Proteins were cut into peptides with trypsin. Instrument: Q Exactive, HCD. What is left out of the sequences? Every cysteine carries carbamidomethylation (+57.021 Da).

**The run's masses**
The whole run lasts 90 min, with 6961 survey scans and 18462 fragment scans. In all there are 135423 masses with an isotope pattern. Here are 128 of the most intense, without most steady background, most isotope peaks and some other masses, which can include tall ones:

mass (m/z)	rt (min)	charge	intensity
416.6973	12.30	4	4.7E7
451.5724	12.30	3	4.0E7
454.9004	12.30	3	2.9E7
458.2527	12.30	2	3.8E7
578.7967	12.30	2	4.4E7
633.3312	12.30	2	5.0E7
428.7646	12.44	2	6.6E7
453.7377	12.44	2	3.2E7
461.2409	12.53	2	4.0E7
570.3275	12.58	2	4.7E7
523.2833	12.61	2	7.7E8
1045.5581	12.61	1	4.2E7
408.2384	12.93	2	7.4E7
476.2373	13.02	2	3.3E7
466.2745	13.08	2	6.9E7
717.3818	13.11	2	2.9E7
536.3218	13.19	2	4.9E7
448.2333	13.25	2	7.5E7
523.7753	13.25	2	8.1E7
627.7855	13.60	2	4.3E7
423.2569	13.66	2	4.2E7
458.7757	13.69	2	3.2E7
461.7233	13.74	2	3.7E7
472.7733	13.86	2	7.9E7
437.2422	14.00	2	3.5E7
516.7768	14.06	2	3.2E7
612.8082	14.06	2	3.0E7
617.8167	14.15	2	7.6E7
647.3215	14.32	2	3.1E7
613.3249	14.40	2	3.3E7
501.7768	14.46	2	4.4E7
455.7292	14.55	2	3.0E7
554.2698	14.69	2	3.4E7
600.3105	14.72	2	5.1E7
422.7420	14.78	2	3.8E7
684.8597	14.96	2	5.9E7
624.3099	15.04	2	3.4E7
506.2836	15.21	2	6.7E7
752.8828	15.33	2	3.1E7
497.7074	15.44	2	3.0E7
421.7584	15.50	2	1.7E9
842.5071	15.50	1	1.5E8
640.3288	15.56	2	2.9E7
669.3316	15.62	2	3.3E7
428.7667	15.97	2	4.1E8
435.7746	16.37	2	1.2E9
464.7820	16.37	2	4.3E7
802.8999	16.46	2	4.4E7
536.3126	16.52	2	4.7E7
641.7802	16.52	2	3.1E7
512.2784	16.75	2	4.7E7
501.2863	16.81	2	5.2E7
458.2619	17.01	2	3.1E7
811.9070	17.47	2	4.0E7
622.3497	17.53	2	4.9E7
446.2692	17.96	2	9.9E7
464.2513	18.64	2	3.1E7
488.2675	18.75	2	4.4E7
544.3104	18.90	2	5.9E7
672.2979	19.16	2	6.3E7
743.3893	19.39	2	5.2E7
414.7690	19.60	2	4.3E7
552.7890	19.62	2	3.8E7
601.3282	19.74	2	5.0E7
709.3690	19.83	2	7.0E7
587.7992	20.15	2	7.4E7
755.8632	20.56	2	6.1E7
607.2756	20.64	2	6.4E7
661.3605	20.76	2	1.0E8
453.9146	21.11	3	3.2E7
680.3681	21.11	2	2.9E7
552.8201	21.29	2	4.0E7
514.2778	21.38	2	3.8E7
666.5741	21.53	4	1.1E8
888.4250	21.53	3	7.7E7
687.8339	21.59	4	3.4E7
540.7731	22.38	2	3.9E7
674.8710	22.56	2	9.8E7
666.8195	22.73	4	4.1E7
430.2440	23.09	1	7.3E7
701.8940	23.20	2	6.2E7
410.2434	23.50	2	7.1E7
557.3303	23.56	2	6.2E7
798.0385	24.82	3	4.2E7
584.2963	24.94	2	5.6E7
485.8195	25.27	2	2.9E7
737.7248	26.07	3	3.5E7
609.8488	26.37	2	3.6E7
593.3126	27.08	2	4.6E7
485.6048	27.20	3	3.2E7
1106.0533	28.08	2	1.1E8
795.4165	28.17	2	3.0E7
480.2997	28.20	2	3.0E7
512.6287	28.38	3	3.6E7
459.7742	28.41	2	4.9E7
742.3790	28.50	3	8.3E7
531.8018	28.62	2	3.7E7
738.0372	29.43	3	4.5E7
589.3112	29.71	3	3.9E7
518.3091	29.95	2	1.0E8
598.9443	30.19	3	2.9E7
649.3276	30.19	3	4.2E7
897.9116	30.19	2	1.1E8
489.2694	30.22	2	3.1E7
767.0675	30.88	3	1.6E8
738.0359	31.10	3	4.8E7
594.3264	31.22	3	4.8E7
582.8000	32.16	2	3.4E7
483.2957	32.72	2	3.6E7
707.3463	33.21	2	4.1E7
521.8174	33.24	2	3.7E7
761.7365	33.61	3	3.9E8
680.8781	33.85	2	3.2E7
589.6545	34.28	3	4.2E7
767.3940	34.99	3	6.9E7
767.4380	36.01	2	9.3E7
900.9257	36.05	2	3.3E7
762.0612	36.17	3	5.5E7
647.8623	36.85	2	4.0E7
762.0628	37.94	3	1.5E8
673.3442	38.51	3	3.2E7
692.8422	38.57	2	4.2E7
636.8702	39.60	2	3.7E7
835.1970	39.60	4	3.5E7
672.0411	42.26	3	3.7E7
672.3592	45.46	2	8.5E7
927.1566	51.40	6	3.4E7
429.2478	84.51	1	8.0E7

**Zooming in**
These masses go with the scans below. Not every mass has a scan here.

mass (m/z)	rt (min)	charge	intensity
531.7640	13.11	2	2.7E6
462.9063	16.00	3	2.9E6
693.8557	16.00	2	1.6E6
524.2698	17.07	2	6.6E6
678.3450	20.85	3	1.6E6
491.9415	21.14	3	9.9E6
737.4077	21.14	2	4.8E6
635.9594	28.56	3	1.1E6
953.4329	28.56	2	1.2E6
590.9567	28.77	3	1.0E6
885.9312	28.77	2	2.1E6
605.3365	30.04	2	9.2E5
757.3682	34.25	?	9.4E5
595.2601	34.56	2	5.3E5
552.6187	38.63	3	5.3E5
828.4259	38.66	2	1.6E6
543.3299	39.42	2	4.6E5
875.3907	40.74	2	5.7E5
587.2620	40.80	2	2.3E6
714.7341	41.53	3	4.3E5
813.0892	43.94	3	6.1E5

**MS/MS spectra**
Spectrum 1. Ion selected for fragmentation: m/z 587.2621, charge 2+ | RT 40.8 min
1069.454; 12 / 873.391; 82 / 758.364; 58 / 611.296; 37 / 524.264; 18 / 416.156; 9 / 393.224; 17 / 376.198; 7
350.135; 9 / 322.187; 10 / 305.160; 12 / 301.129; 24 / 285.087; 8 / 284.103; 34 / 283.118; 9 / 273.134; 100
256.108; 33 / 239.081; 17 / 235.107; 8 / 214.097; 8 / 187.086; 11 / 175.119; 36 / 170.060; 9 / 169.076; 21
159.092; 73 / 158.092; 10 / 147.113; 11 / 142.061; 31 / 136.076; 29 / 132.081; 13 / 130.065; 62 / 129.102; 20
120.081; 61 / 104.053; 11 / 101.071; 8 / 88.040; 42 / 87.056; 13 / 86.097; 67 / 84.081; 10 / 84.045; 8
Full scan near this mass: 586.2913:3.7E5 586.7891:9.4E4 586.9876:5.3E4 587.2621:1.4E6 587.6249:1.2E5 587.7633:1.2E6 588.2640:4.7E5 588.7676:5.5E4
Assignments: 175.119 y1 +R | 322.187 y2 +F | 393.224 y3 +A | 524.264 y4 +M | 611.296 y5 +S | 758.364 y6 +F | 873.391 y7 +D | 301.129 b2 +NW | 416.156 b3 +D | 158.092 y1-NH3 | 305.160 y2-NH3 | 376.198 y3-NH3 | 283.118 b2-H2O | 284.103 b2-NH3 | 87.056 a1 | 273.134 a2 | 235.107 FS internal | 350.135 DFS internal | 88.040 immonium D | 104.053 immonium M | 120.081 immonium F | 159.092 immonium W
Top hit: NWDFSMAFR
How sure: high, 99%

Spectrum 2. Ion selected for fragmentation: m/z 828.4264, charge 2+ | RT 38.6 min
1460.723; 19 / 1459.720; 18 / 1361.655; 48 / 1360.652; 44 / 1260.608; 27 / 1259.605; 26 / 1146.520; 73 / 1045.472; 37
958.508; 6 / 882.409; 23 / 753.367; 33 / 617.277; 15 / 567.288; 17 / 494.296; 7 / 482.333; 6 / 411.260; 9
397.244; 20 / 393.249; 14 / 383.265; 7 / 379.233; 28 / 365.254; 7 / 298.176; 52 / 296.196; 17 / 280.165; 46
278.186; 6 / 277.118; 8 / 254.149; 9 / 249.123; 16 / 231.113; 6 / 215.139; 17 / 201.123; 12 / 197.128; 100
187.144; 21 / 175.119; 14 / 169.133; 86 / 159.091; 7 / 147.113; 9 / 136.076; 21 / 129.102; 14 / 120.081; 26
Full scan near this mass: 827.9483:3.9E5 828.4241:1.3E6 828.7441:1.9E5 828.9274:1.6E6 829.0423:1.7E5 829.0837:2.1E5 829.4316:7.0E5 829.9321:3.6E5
Assignments: 175.119 y1 +R | 567.288 y5 | 753.367 y6 +W | 882.409 y7 +E | 1045.472 y8 +Y | 1146.520 y9 +T | 1259.605 y10 +I | 1360.652 y11 +T | 1459.720 y12 +V | 197.128 b2 +VP | 296.196 b3 +V | 397.244 b4 +T | 278.186 b3-H2O | 379.233 b4-H2O | 169.133 a2 | 187.144 TI-CO internal | 201.123 VT internal | 215.139 TI internal | 231.113 FT-H2O internal | 249.123 FT internal | 280.165 PVT-H2O internal | 298.176 PVT internal | 411.260 PVTI internal | 120.081 immonium F | 136.076 immonium Y | 159.091 immonium W | 1260.608 y10 isotope | 1361.655 y11 isotope | 1460.723 y12 isotope
Top hit: VPVTITYEWGSFTR
How sure: high, 99%

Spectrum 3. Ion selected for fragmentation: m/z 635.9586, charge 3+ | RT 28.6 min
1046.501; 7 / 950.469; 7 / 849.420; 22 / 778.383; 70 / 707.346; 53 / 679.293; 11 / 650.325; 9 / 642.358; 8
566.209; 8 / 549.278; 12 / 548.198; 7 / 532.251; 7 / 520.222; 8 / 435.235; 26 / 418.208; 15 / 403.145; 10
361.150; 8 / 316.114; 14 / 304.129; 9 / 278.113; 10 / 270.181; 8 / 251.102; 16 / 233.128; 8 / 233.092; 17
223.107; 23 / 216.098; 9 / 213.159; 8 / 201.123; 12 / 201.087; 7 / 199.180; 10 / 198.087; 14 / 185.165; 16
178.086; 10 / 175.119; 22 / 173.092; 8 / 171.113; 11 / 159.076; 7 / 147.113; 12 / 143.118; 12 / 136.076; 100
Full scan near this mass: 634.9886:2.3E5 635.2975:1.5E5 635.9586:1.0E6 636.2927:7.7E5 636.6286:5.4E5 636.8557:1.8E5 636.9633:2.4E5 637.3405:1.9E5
Assignments: 175.119 y1 +R | 435.235 y3 +PY | 549.278 y4 +N | 650.325 y5 +T | 707.346 y6 +G | 778.383 y7 +A | 849.420 y8 +A | 950.469 y9 +T | 251.102 b2 +YS | 566.209 b5 +AED | 679.293 b6 +I | 418.208 y3-NH3 | 532.251 y4-NH3 | 1046.501 y10-H2O | 233.092 b2-H2O | 304.129 b3-H2O | 548.198 b5-H2O | 223.107 a2 | 159.076 SA internal | 173.092 TA internal | 198.087 NT-H2O internal | 201.087 AE internal | 216.098 NT internal | 278.113 YN internal | 316.114 AED internal | 403.145 SAED internal | 136.076 immonium Y
Top hit: YSAEDIYNTAAGTNPYR
How sure: high, 99%

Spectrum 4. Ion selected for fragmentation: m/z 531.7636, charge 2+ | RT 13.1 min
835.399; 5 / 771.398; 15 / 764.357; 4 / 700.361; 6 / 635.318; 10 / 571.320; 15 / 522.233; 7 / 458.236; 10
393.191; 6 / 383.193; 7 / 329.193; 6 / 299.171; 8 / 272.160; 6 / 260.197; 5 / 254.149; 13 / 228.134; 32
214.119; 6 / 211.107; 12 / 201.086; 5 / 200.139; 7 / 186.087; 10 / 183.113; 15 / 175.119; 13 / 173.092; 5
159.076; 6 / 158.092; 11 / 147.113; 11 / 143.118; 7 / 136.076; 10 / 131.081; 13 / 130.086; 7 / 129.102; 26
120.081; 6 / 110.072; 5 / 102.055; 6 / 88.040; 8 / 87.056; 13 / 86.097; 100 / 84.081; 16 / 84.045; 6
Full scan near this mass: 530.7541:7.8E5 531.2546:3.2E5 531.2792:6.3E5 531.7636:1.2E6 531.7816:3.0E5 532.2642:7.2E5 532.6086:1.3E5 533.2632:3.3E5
Assignments: 175.119 y1 +R | 393.191 y3 +AM[Oxidation] | 522.233 y4 +E | 635.318 y5 +L | 764.357 y6 +E | 835.399 y7 +A | 228.134 b2 +LN | 299.171 b3 +A | 158.092 y1-NH3 | 329.193 y3-CH4SO | 458.236 y4-CH4SO | 571.320 y5-CH4SO | 700.361 y6-CH4SO | 771.398 y7-CH4SO | 211.107 b2-NH3 | 200.139 a2 | 173.092 AE-CO internal | 186.087 NA internal | 201.086 AE internal | 84.045 immonium E-H2O | 86.097 immonium L/I | 87.056 immonium N | 102.055 immonium E
Top hit: LNAELEAM[Oxidation]R
How sure: fairly high, 90%

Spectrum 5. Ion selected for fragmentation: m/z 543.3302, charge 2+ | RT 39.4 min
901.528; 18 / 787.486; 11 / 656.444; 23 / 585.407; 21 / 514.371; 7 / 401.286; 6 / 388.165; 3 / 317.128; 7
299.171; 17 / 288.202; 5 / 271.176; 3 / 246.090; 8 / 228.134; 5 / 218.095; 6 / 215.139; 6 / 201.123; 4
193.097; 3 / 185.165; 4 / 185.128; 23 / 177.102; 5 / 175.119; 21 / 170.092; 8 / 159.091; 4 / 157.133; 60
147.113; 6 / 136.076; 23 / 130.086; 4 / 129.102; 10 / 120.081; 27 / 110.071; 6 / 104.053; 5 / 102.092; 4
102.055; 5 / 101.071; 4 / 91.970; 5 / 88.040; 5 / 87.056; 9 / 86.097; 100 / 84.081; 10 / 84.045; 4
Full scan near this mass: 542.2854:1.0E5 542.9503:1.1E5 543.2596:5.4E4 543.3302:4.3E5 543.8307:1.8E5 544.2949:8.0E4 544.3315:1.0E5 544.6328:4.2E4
Assignments: 175.119 y1 +R | 288.202 y2 +L | 401.286 y3 +L | 514.371 y4 +L | 585.407 y5 +A | 656.444 y6 +A | 787.486 y7 +M | 901.528 y8 +N | 185.128 b2 +AI | 299.171 b3 +N | 157.133 a2 | 271.176 a3 | 218.095 NM-CO internal | 228.134 IN internal | 246.090 NM internal | 317.128 NMA internal | 388.165 NMAA internal | 86.097 immonium L/I | 87.056 immonium N | 104.053 immonium M
Top hit: AINMAALLLR
How sure: high, 99%

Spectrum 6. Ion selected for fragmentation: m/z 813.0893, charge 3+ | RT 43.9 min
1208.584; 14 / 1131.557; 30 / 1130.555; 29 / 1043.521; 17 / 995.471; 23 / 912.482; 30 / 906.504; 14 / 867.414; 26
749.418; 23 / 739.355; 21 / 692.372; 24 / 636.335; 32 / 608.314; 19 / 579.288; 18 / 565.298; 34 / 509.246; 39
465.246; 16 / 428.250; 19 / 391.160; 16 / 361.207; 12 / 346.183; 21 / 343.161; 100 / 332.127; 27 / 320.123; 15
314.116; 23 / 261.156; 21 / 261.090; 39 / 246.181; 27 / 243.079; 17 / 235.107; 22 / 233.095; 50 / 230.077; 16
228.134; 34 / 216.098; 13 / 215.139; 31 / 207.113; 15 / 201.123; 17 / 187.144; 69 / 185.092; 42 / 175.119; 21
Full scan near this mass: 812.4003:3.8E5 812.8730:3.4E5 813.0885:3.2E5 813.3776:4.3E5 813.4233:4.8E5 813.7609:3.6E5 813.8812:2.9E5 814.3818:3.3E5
Assignments: no assignments
Top hit: no reliable match
Part of the spectrum fits: EMAYSMYLAGFDVK, 2+, precursor 812.87. Ions: 246.181 y2 | 261.090 b2 | 332.127 b3 | 361.207 y3 | 565.298 y5 | 636.335 y6 | 749.418 y7 | 912.482 y8 | 1043.521 y9 | 1130.555 y10

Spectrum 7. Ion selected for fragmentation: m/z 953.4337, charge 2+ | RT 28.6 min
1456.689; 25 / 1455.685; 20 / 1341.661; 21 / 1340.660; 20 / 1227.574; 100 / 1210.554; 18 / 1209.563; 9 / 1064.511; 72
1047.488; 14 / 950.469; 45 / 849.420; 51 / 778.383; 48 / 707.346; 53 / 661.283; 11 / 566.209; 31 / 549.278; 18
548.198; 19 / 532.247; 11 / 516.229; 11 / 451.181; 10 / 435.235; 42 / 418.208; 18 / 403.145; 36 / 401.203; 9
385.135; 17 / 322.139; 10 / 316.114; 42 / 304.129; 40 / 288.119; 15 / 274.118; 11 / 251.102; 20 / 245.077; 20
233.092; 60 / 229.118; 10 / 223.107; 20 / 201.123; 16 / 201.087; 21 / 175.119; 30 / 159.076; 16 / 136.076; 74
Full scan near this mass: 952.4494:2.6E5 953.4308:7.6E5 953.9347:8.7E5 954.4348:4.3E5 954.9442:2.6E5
The same neutral mass as scan 3, at another charge and at about the same time. The peaks in common include scan 3's b5, y1, y3, y4, y6, y7, y8 and y9.
Assignments: 175.119 y1 +R | 435.235 y3 +PY | 549.278 y4 +N | 707.346 y6 +GT | 778.383 y7 +A | 849.420 y8 +A | 950.469 y9 +T | 1064.511 y10 +N | 1227.574 y11 +Y | 1340.660 y12 +I | 1455.685 y13 +D | 251.102 b2 +YS | 322.139 b3 +A | 451.181 b4 +E | 566.209 b5 +D | 418.208 y3-NH3 | 532.247 y4-NH3 | 1047.488 y10-NH3 | 1209.563 y11-H2O | 1210.554 y11-NH3 | 233.092 b2-H2O | 304.129 b3-H2O | 548.198 b5-H2O | 661.283 b6-H2O | 223.107 a2 | 159.076 SA internal | 201.087 AE internal | 201.123 DI-CO internal | 229.118 DI internal | 245.077 ED internal | 288.119 SAE internal | 316.114 AED internal | 403.145 SAED internal | 136.076 immonium Y | 1341.661 y12 isotope | 1456.689 y13 isotope
Top hit: YSAEDIYNTAAGTNPYR
How sure: high, 99%

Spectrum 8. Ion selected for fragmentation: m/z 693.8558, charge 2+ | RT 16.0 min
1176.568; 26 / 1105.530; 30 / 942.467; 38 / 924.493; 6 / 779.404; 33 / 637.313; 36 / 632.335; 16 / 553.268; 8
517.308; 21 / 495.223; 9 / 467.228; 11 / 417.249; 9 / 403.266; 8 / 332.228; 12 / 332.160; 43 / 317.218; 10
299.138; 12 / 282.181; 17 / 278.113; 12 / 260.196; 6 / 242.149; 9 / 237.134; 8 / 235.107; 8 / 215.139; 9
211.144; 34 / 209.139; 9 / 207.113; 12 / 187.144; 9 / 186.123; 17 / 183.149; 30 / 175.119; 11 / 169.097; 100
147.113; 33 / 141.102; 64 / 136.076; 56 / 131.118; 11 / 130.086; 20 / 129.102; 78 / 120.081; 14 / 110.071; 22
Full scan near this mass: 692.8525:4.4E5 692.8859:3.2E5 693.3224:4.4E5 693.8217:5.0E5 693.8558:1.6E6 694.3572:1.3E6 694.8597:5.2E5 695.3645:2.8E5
Assignments: 147.113 y1 +K | 332.228 y3 +GK | 403.266 y4 +A | 517.308 y5 +N | 632.335 y6 +D | 779.404 y7 +F | 942.467 y8 +Y | 1105.530 y9 +Y | 553.268 y9++ | 1176.568 y10 +A | 637.313 y11++ +P | 211.144 b2 +IP | 282.181 b3 +A | 129.102 y1-H2O | 130.086 y1-NH3 | 183.149 a2 | 141.102 PA-CO internal | 169.097 PA internal | 186.123 GK internal | 207.113 AY-CO internal | 235.107 AY internal | 332.160 PAY internal | 495.223 PAYY internal | 120.081 immonium F | 136.076 immonium Y
Top hit: IPAYYFDNAGKK
How sure: high, 99%

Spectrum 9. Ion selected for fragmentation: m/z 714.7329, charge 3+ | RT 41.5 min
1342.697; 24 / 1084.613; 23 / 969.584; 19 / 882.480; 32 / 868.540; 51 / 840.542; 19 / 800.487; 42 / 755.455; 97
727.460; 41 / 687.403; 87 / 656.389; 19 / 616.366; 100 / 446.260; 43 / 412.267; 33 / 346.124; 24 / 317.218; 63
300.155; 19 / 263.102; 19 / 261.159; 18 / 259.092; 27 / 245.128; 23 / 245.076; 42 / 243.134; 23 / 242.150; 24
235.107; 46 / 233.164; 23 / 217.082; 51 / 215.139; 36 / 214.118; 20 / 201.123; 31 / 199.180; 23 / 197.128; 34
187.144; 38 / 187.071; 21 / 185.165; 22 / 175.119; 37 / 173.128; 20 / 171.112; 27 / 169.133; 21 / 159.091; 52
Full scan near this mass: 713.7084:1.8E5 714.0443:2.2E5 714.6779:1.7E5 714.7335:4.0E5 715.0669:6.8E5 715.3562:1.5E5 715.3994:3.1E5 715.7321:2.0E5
Assignments: 317.218 y3 +GLK | 446.260 y4 +E | 616.366 y6 +GI | 687.403 y7 +A | 800.487 y8 +L | 412.267 b4 | 656.389 b6 +PF | 755.455 b7 +V | 868.540 b8 +L | 969.584 b9 +T | 1084.613 b10 +D | 1342.697 b12 +EE | 727.460 a7 | 840.542 a8 | 171.112 GI internal | 187.071 EG internal | 187.144 LT-CO internal | 197.128 LT-H2O internal | 215.139 LT internal | 217.082 TD internal | 242.150 LAG internal | 243.134 EL internal | 245.076 DE internal | 245.128 PF internal | 259.092 EE internal | 300.155 GIE internal | 346.124 TDE internal
Top hit: AAIRPFVLTDEELAGIEGLK
How sure: high, 99%

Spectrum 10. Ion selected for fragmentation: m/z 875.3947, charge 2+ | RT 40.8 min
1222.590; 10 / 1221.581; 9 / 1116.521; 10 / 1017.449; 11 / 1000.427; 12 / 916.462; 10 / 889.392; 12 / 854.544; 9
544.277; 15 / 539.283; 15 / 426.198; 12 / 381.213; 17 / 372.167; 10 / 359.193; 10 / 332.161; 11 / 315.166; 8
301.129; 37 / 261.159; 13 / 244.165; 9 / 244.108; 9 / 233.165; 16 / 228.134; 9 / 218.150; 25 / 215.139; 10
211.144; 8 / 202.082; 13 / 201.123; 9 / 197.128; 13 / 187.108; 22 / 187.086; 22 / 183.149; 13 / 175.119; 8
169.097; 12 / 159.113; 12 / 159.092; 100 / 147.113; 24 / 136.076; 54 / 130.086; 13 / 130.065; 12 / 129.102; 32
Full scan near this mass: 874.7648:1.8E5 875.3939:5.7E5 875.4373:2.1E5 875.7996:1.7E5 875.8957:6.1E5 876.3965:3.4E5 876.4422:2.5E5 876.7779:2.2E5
Assignments: 147.113 y1 +K | 218.150 y2 +A | 381.213 y3 +Y | 544.277 y4 +Y | 889.392 y7 +ETD | 1017.449 y8 +Q | 1116.521 y9 +V | 301.129 b3 +GGW | 372.167 b4 +A | 129.102 y1-H2O | 130.086 y1-NH3 | 201.123 y2-NH3 | 1000.427 y8-NH3 | 228.134 VQ internal | 244.108 GW internal | 136.076 immonium Y | 159.092 immonium W
Top hit: GGWADFVQETDYYAK
How sure: high, 99%

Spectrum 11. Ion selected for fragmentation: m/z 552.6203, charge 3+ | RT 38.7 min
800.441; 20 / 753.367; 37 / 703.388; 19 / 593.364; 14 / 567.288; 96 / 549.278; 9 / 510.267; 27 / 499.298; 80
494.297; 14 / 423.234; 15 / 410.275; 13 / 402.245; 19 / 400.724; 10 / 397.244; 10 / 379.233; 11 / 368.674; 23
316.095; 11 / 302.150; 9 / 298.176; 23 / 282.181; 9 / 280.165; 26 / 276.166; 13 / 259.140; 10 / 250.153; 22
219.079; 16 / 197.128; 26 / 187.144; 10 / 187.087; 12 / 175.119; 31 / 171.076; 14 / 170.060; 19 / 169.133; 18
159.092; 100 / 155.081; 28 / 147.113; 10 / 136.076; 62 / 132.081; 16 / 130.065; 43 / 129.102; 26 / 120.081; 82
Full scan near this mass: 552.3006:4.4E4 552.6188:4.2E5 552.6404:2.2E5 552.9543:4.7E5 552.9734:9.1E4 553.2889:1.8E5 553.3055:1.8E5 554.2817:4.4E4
Same neutral mass as scan 2, in a different charge state and at about the same time. Recurring here: that scan's b2, b4, y1, y5 and y6.
Assignments: 175.119 y1 +R | 276.166 y2 +T | 423.234 y3 +F | 510.267 y4 +S | 567.288 y5 +G | 753.367 y6 +W | 197.128 b2 +VP | 397.244 b4 +VT | 259.140 y2-NH3 | 549.278 y5-H2O | 368.674 y6-NH3++ | 379.233 b4-H2O | 593.364 b6-H2O | 169.133 a2 | 280.165 PVT-H2O internal | 298.176 PVT internal | 120.081 immonium F | 136.076 immonium Y | 159.092 immonium W
Top hit: VPVTITYEWGSFTR
How sure: high, 98%

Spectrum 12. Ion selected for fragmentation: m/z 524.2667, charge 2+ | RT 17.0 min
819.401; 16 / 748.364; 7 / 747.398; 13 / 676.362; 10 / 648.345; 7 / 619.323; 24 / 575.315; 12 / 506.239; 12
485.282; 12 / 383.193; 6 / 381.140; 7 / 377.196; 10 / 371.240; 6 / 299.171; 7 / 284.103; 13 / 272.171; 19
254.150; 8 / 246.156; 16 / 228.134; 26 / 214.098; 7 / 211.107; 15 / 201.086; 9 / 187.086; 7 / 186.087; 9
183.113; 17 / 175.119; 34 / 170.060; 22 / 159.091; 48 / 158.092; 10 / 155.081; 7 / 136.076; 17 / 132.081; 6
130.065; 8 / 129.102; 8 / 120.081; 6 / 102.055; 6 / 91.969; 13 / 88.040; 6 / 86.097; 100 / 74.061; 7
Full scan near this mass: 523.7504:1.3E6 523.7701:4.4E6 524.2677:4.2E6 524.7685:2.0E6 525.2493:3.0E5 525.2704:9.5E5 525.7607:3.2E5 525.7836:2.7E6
Assignments: 175.119 y1 +R | 377.196 y3 +AM | 506.239 y4 +E | 619.323 y5 +L | 748.364 y6 +E | 819.401 y7 +A | 228.134 b2 +LN | 299.171 b3 +A | 158.092 y1-NH3 | 211.107 b2-NH3 | 186.087 NA internal | 201.086 AE internal | 86.097 immonium L/I | 102.055 immonium E
Top hit: LNAELEAMR selected as M+1
How sure: fairly high, 90%

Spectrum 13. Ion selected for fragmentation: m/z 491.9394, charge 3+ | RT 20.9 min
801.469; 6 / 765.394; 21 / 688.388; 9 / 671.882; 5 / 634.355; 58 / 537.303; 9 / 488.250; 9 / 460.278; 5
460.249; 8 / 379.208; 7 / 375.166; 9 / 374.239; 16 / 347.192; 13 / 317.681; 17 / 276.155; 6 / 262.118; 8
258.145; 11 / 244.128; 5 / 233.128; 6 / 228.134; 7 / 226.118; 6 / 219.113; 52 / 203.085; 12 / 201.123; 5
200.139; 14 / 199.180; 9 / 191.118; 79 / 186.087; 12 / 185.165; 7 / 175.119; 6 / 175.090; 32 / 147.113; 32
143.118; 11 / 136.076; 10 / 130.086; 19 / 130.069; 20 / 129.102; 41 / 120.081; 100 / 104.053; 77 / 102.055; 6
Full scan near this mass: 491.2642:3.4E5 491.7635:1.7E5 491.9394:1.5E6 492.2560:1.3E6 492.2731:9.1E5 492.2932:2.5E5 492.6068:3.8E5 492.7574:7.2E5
Assignments: 147.113 y1 +K | 276.155 y2 +E | 347.192 y3 +A | 460.278 y4 +I | 688.388 y6 +EV | 801.469 y7 +I | 671.882 y12++ | 203.085 b2 +MA | 129.102 y1-H2O | 130.086 y1-NH3 | 258.145 y2-H2O | 130.069 y2-NH3++ | 175.090 a2 | 102.055 immonium E | 104.053 immonium M
Top hit: MANLDKIEVIAEK
How sure: high, 99%

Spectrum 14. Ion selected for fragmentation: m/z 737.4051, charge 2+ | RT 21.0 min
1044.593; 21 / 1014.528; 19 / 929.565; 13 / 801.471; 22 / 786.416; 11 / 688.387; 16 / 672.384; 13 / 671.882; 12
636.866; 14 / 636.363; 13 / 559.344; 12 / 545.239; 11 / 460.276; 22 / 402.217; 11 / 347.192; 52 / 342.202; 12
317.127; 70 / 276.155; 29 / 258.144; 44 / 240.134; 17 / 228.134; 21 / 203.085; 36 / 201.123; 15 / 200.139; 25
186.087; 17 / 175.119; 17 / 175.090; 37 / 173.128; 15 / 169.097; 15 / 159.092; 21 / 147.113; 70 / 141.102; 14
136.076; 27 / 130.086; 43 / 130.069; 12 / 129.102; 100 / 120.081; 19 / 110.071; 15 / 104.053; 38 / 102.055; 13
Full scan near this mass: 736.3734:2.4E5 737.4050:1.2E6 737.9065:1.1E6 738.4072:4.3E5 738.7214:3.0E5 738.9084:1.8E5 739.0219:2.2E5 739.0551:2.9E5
The same neutral mass as scan 13, in a different charge state and at about the same time. Shared peaks include scan 13's b2, y1, y2, y3, y4, y6, y7 and y12++.
Assignments: 147.113 y1 +K | 276.155 y2 +E | 347.192 y3 +A | 460.276 y4 +I | 559.344 y5 +V | 688.387 y6 +E | 801.471 y7 +I | 929.565 y8 +K | 1044.593 y9 +D | 636.363 y11++ +NL | 671.882 y12++ +A | 203.085 b2 +MA | 317.127 b3 +N | 545.239 b5 +LD | 786.416 b7 +KI | 1014.528 b9 +EV | 129.102 y1-H2O | 130.086 y1-NH3 | 258.144 y2-H2O | 175.090 a2 | 186.087 AN internal | 200.139 NL-CO internal | 228.134 NL internal | 342.202 IEV internal | 102.055 immonium E | 104.053 immonium M | 636.866 y11++ isotope | 672.384 y12++ isotope
Top hit: MANLDKIEVIAEK
How sure: high, 99%

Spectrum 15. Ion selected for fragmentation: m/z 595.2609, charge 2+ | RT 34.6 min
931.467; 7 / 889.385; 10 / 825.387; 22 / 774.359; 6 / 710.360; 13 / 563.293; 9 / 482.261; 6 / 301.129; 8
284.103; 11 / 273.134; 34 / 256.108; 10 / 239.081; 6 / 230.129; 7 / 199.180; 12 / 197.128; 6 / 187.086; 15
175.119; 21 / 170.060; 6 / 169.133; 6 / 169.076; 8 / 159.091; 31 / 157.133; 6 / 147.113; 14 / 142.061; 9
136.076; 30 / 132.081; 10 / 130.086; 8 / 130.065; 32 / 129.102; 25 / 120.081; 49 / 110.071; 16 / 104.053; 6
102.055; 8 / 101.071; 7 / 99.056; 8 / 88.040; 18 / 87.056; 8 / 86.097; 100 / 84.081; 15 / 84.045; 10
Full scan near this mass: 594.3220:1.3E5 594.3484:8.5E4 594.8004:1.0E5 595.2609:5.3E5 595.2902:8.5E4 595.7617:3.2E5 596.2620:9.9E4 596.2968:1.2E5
Against scan 1, this peptide measures about 16.00 Da heavier. Recurring here: that scan's b2 and y1. Moved by the same mass: that scan's y6 to 774.359, y7 to 889.385.
Assignments: 175.119 y1 +R | 774.359 y6 | 889.385 y7 +D | 301.129 b2 +NW | 563.293 y5-CH4SO | 710.360 y6-CH4SO | 825.387 y7-CH4SO | 284.103 b2-NH3 | 87.056 a1 | 273.134 a2 | 88.040 immonium D | 104.053 immonium M | 120.081 immonium F | 159.091 immonium W
Top hit: NWDFSM[Oxidation]AFR
How sure: low, 55%
Competing matches: NWDFSFSMR [very low, 35%]
Different peptides fit this precursor.

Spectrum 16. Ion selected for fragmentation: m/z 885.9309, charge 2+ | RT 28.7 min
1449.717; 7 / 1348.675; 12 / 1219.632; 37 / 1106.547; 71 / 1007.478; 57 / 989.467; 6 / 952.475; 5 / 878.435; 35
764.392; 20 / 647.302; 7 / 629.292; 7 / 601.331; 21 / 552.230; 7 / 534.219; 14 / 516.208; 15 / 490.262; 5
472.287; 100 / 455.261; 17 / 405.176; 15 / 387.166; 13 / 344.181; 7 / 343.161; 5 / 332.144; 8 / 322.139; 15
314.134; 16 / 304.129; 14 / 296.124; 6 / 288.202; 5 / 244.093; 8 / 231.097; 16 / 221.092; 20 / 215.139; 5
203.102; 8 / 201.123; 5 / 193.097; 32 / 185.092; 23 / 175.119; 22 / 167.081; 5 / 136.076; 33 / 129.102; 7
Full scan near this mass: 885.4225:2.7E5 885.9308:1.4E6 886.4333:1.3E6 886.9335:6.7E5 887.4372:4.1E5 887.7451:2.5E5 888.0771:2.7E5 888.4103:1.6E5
Assignments: 175.119 y1 +R | 288.202 y2 +L | 472.287 y4 +PS | 601.331 y5 +E | 878.435 y7 +NY | 1106.547 y9 +VE | 1219.632 y10 +I | 1348.675 y11 +E | 1449.717 y12 +T | 221.092 b2 +GY | 322.139 b3 +T | 552.230 b5 +TE | 455.261 y4-NH3 | 304.129 b3-H2O | 405.176 b4-H2O | 534.219 b5-H2O | 647.302 b6-H2O | 193.097 a2 | 167.081 PS-H2O internal | 185.092 PS internal | 201.123 SL internal | 203.102 TT internal | 231.097 TE internal | 244.093 EN internal | 296.124 EPS-H2O internal | 314.134 EPS internal | 332.144 TTE internal | 343.161 VEN internal | 344.181 TEI internal | 136.076 immonium Y
Top hit: GYTTEIVENYEPSLR
How sure: high, 99%

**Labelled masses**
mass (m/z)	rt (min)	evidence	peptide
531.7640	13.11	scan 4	LNAELEAM[Oxidation]R
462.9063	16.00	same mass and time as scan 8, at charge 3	IPAYYFDNAGKK
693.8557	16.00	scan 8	IPAYYFDNAGKK
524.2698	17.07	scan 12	LNAELEAMR selected as M+1
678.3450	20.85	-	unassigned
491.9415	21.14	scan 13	MANLDKIEVIAEK
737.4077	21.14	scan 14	MANLDKIEVIAEK
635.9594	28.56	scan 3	YSAEDIYNTAAGTNPYR
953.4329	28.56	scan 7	YSAEDIYNTAAGTNPYR
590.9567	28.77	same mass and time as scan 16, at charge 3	GYTTEIVENYEPSLR
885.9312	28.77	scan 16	GYTTEIVENYEPSLR
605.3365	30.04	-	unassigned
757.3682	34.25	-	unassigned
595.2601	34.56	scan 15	NWDFSM[Oxidation]AFR (uncertain)
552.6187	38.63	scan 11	VPVTITYEWGSFTR
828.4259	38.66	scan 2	VPVTITYEWGSFTR
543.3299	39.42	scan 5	AINMAALLLR
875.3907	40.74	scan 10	GGWADFVQETDYYAK
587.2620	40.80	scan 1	NWDFSMAFR
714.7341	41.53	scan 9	AAIRPFVLTDEELAGIEGLK
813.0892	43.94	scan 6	unassigned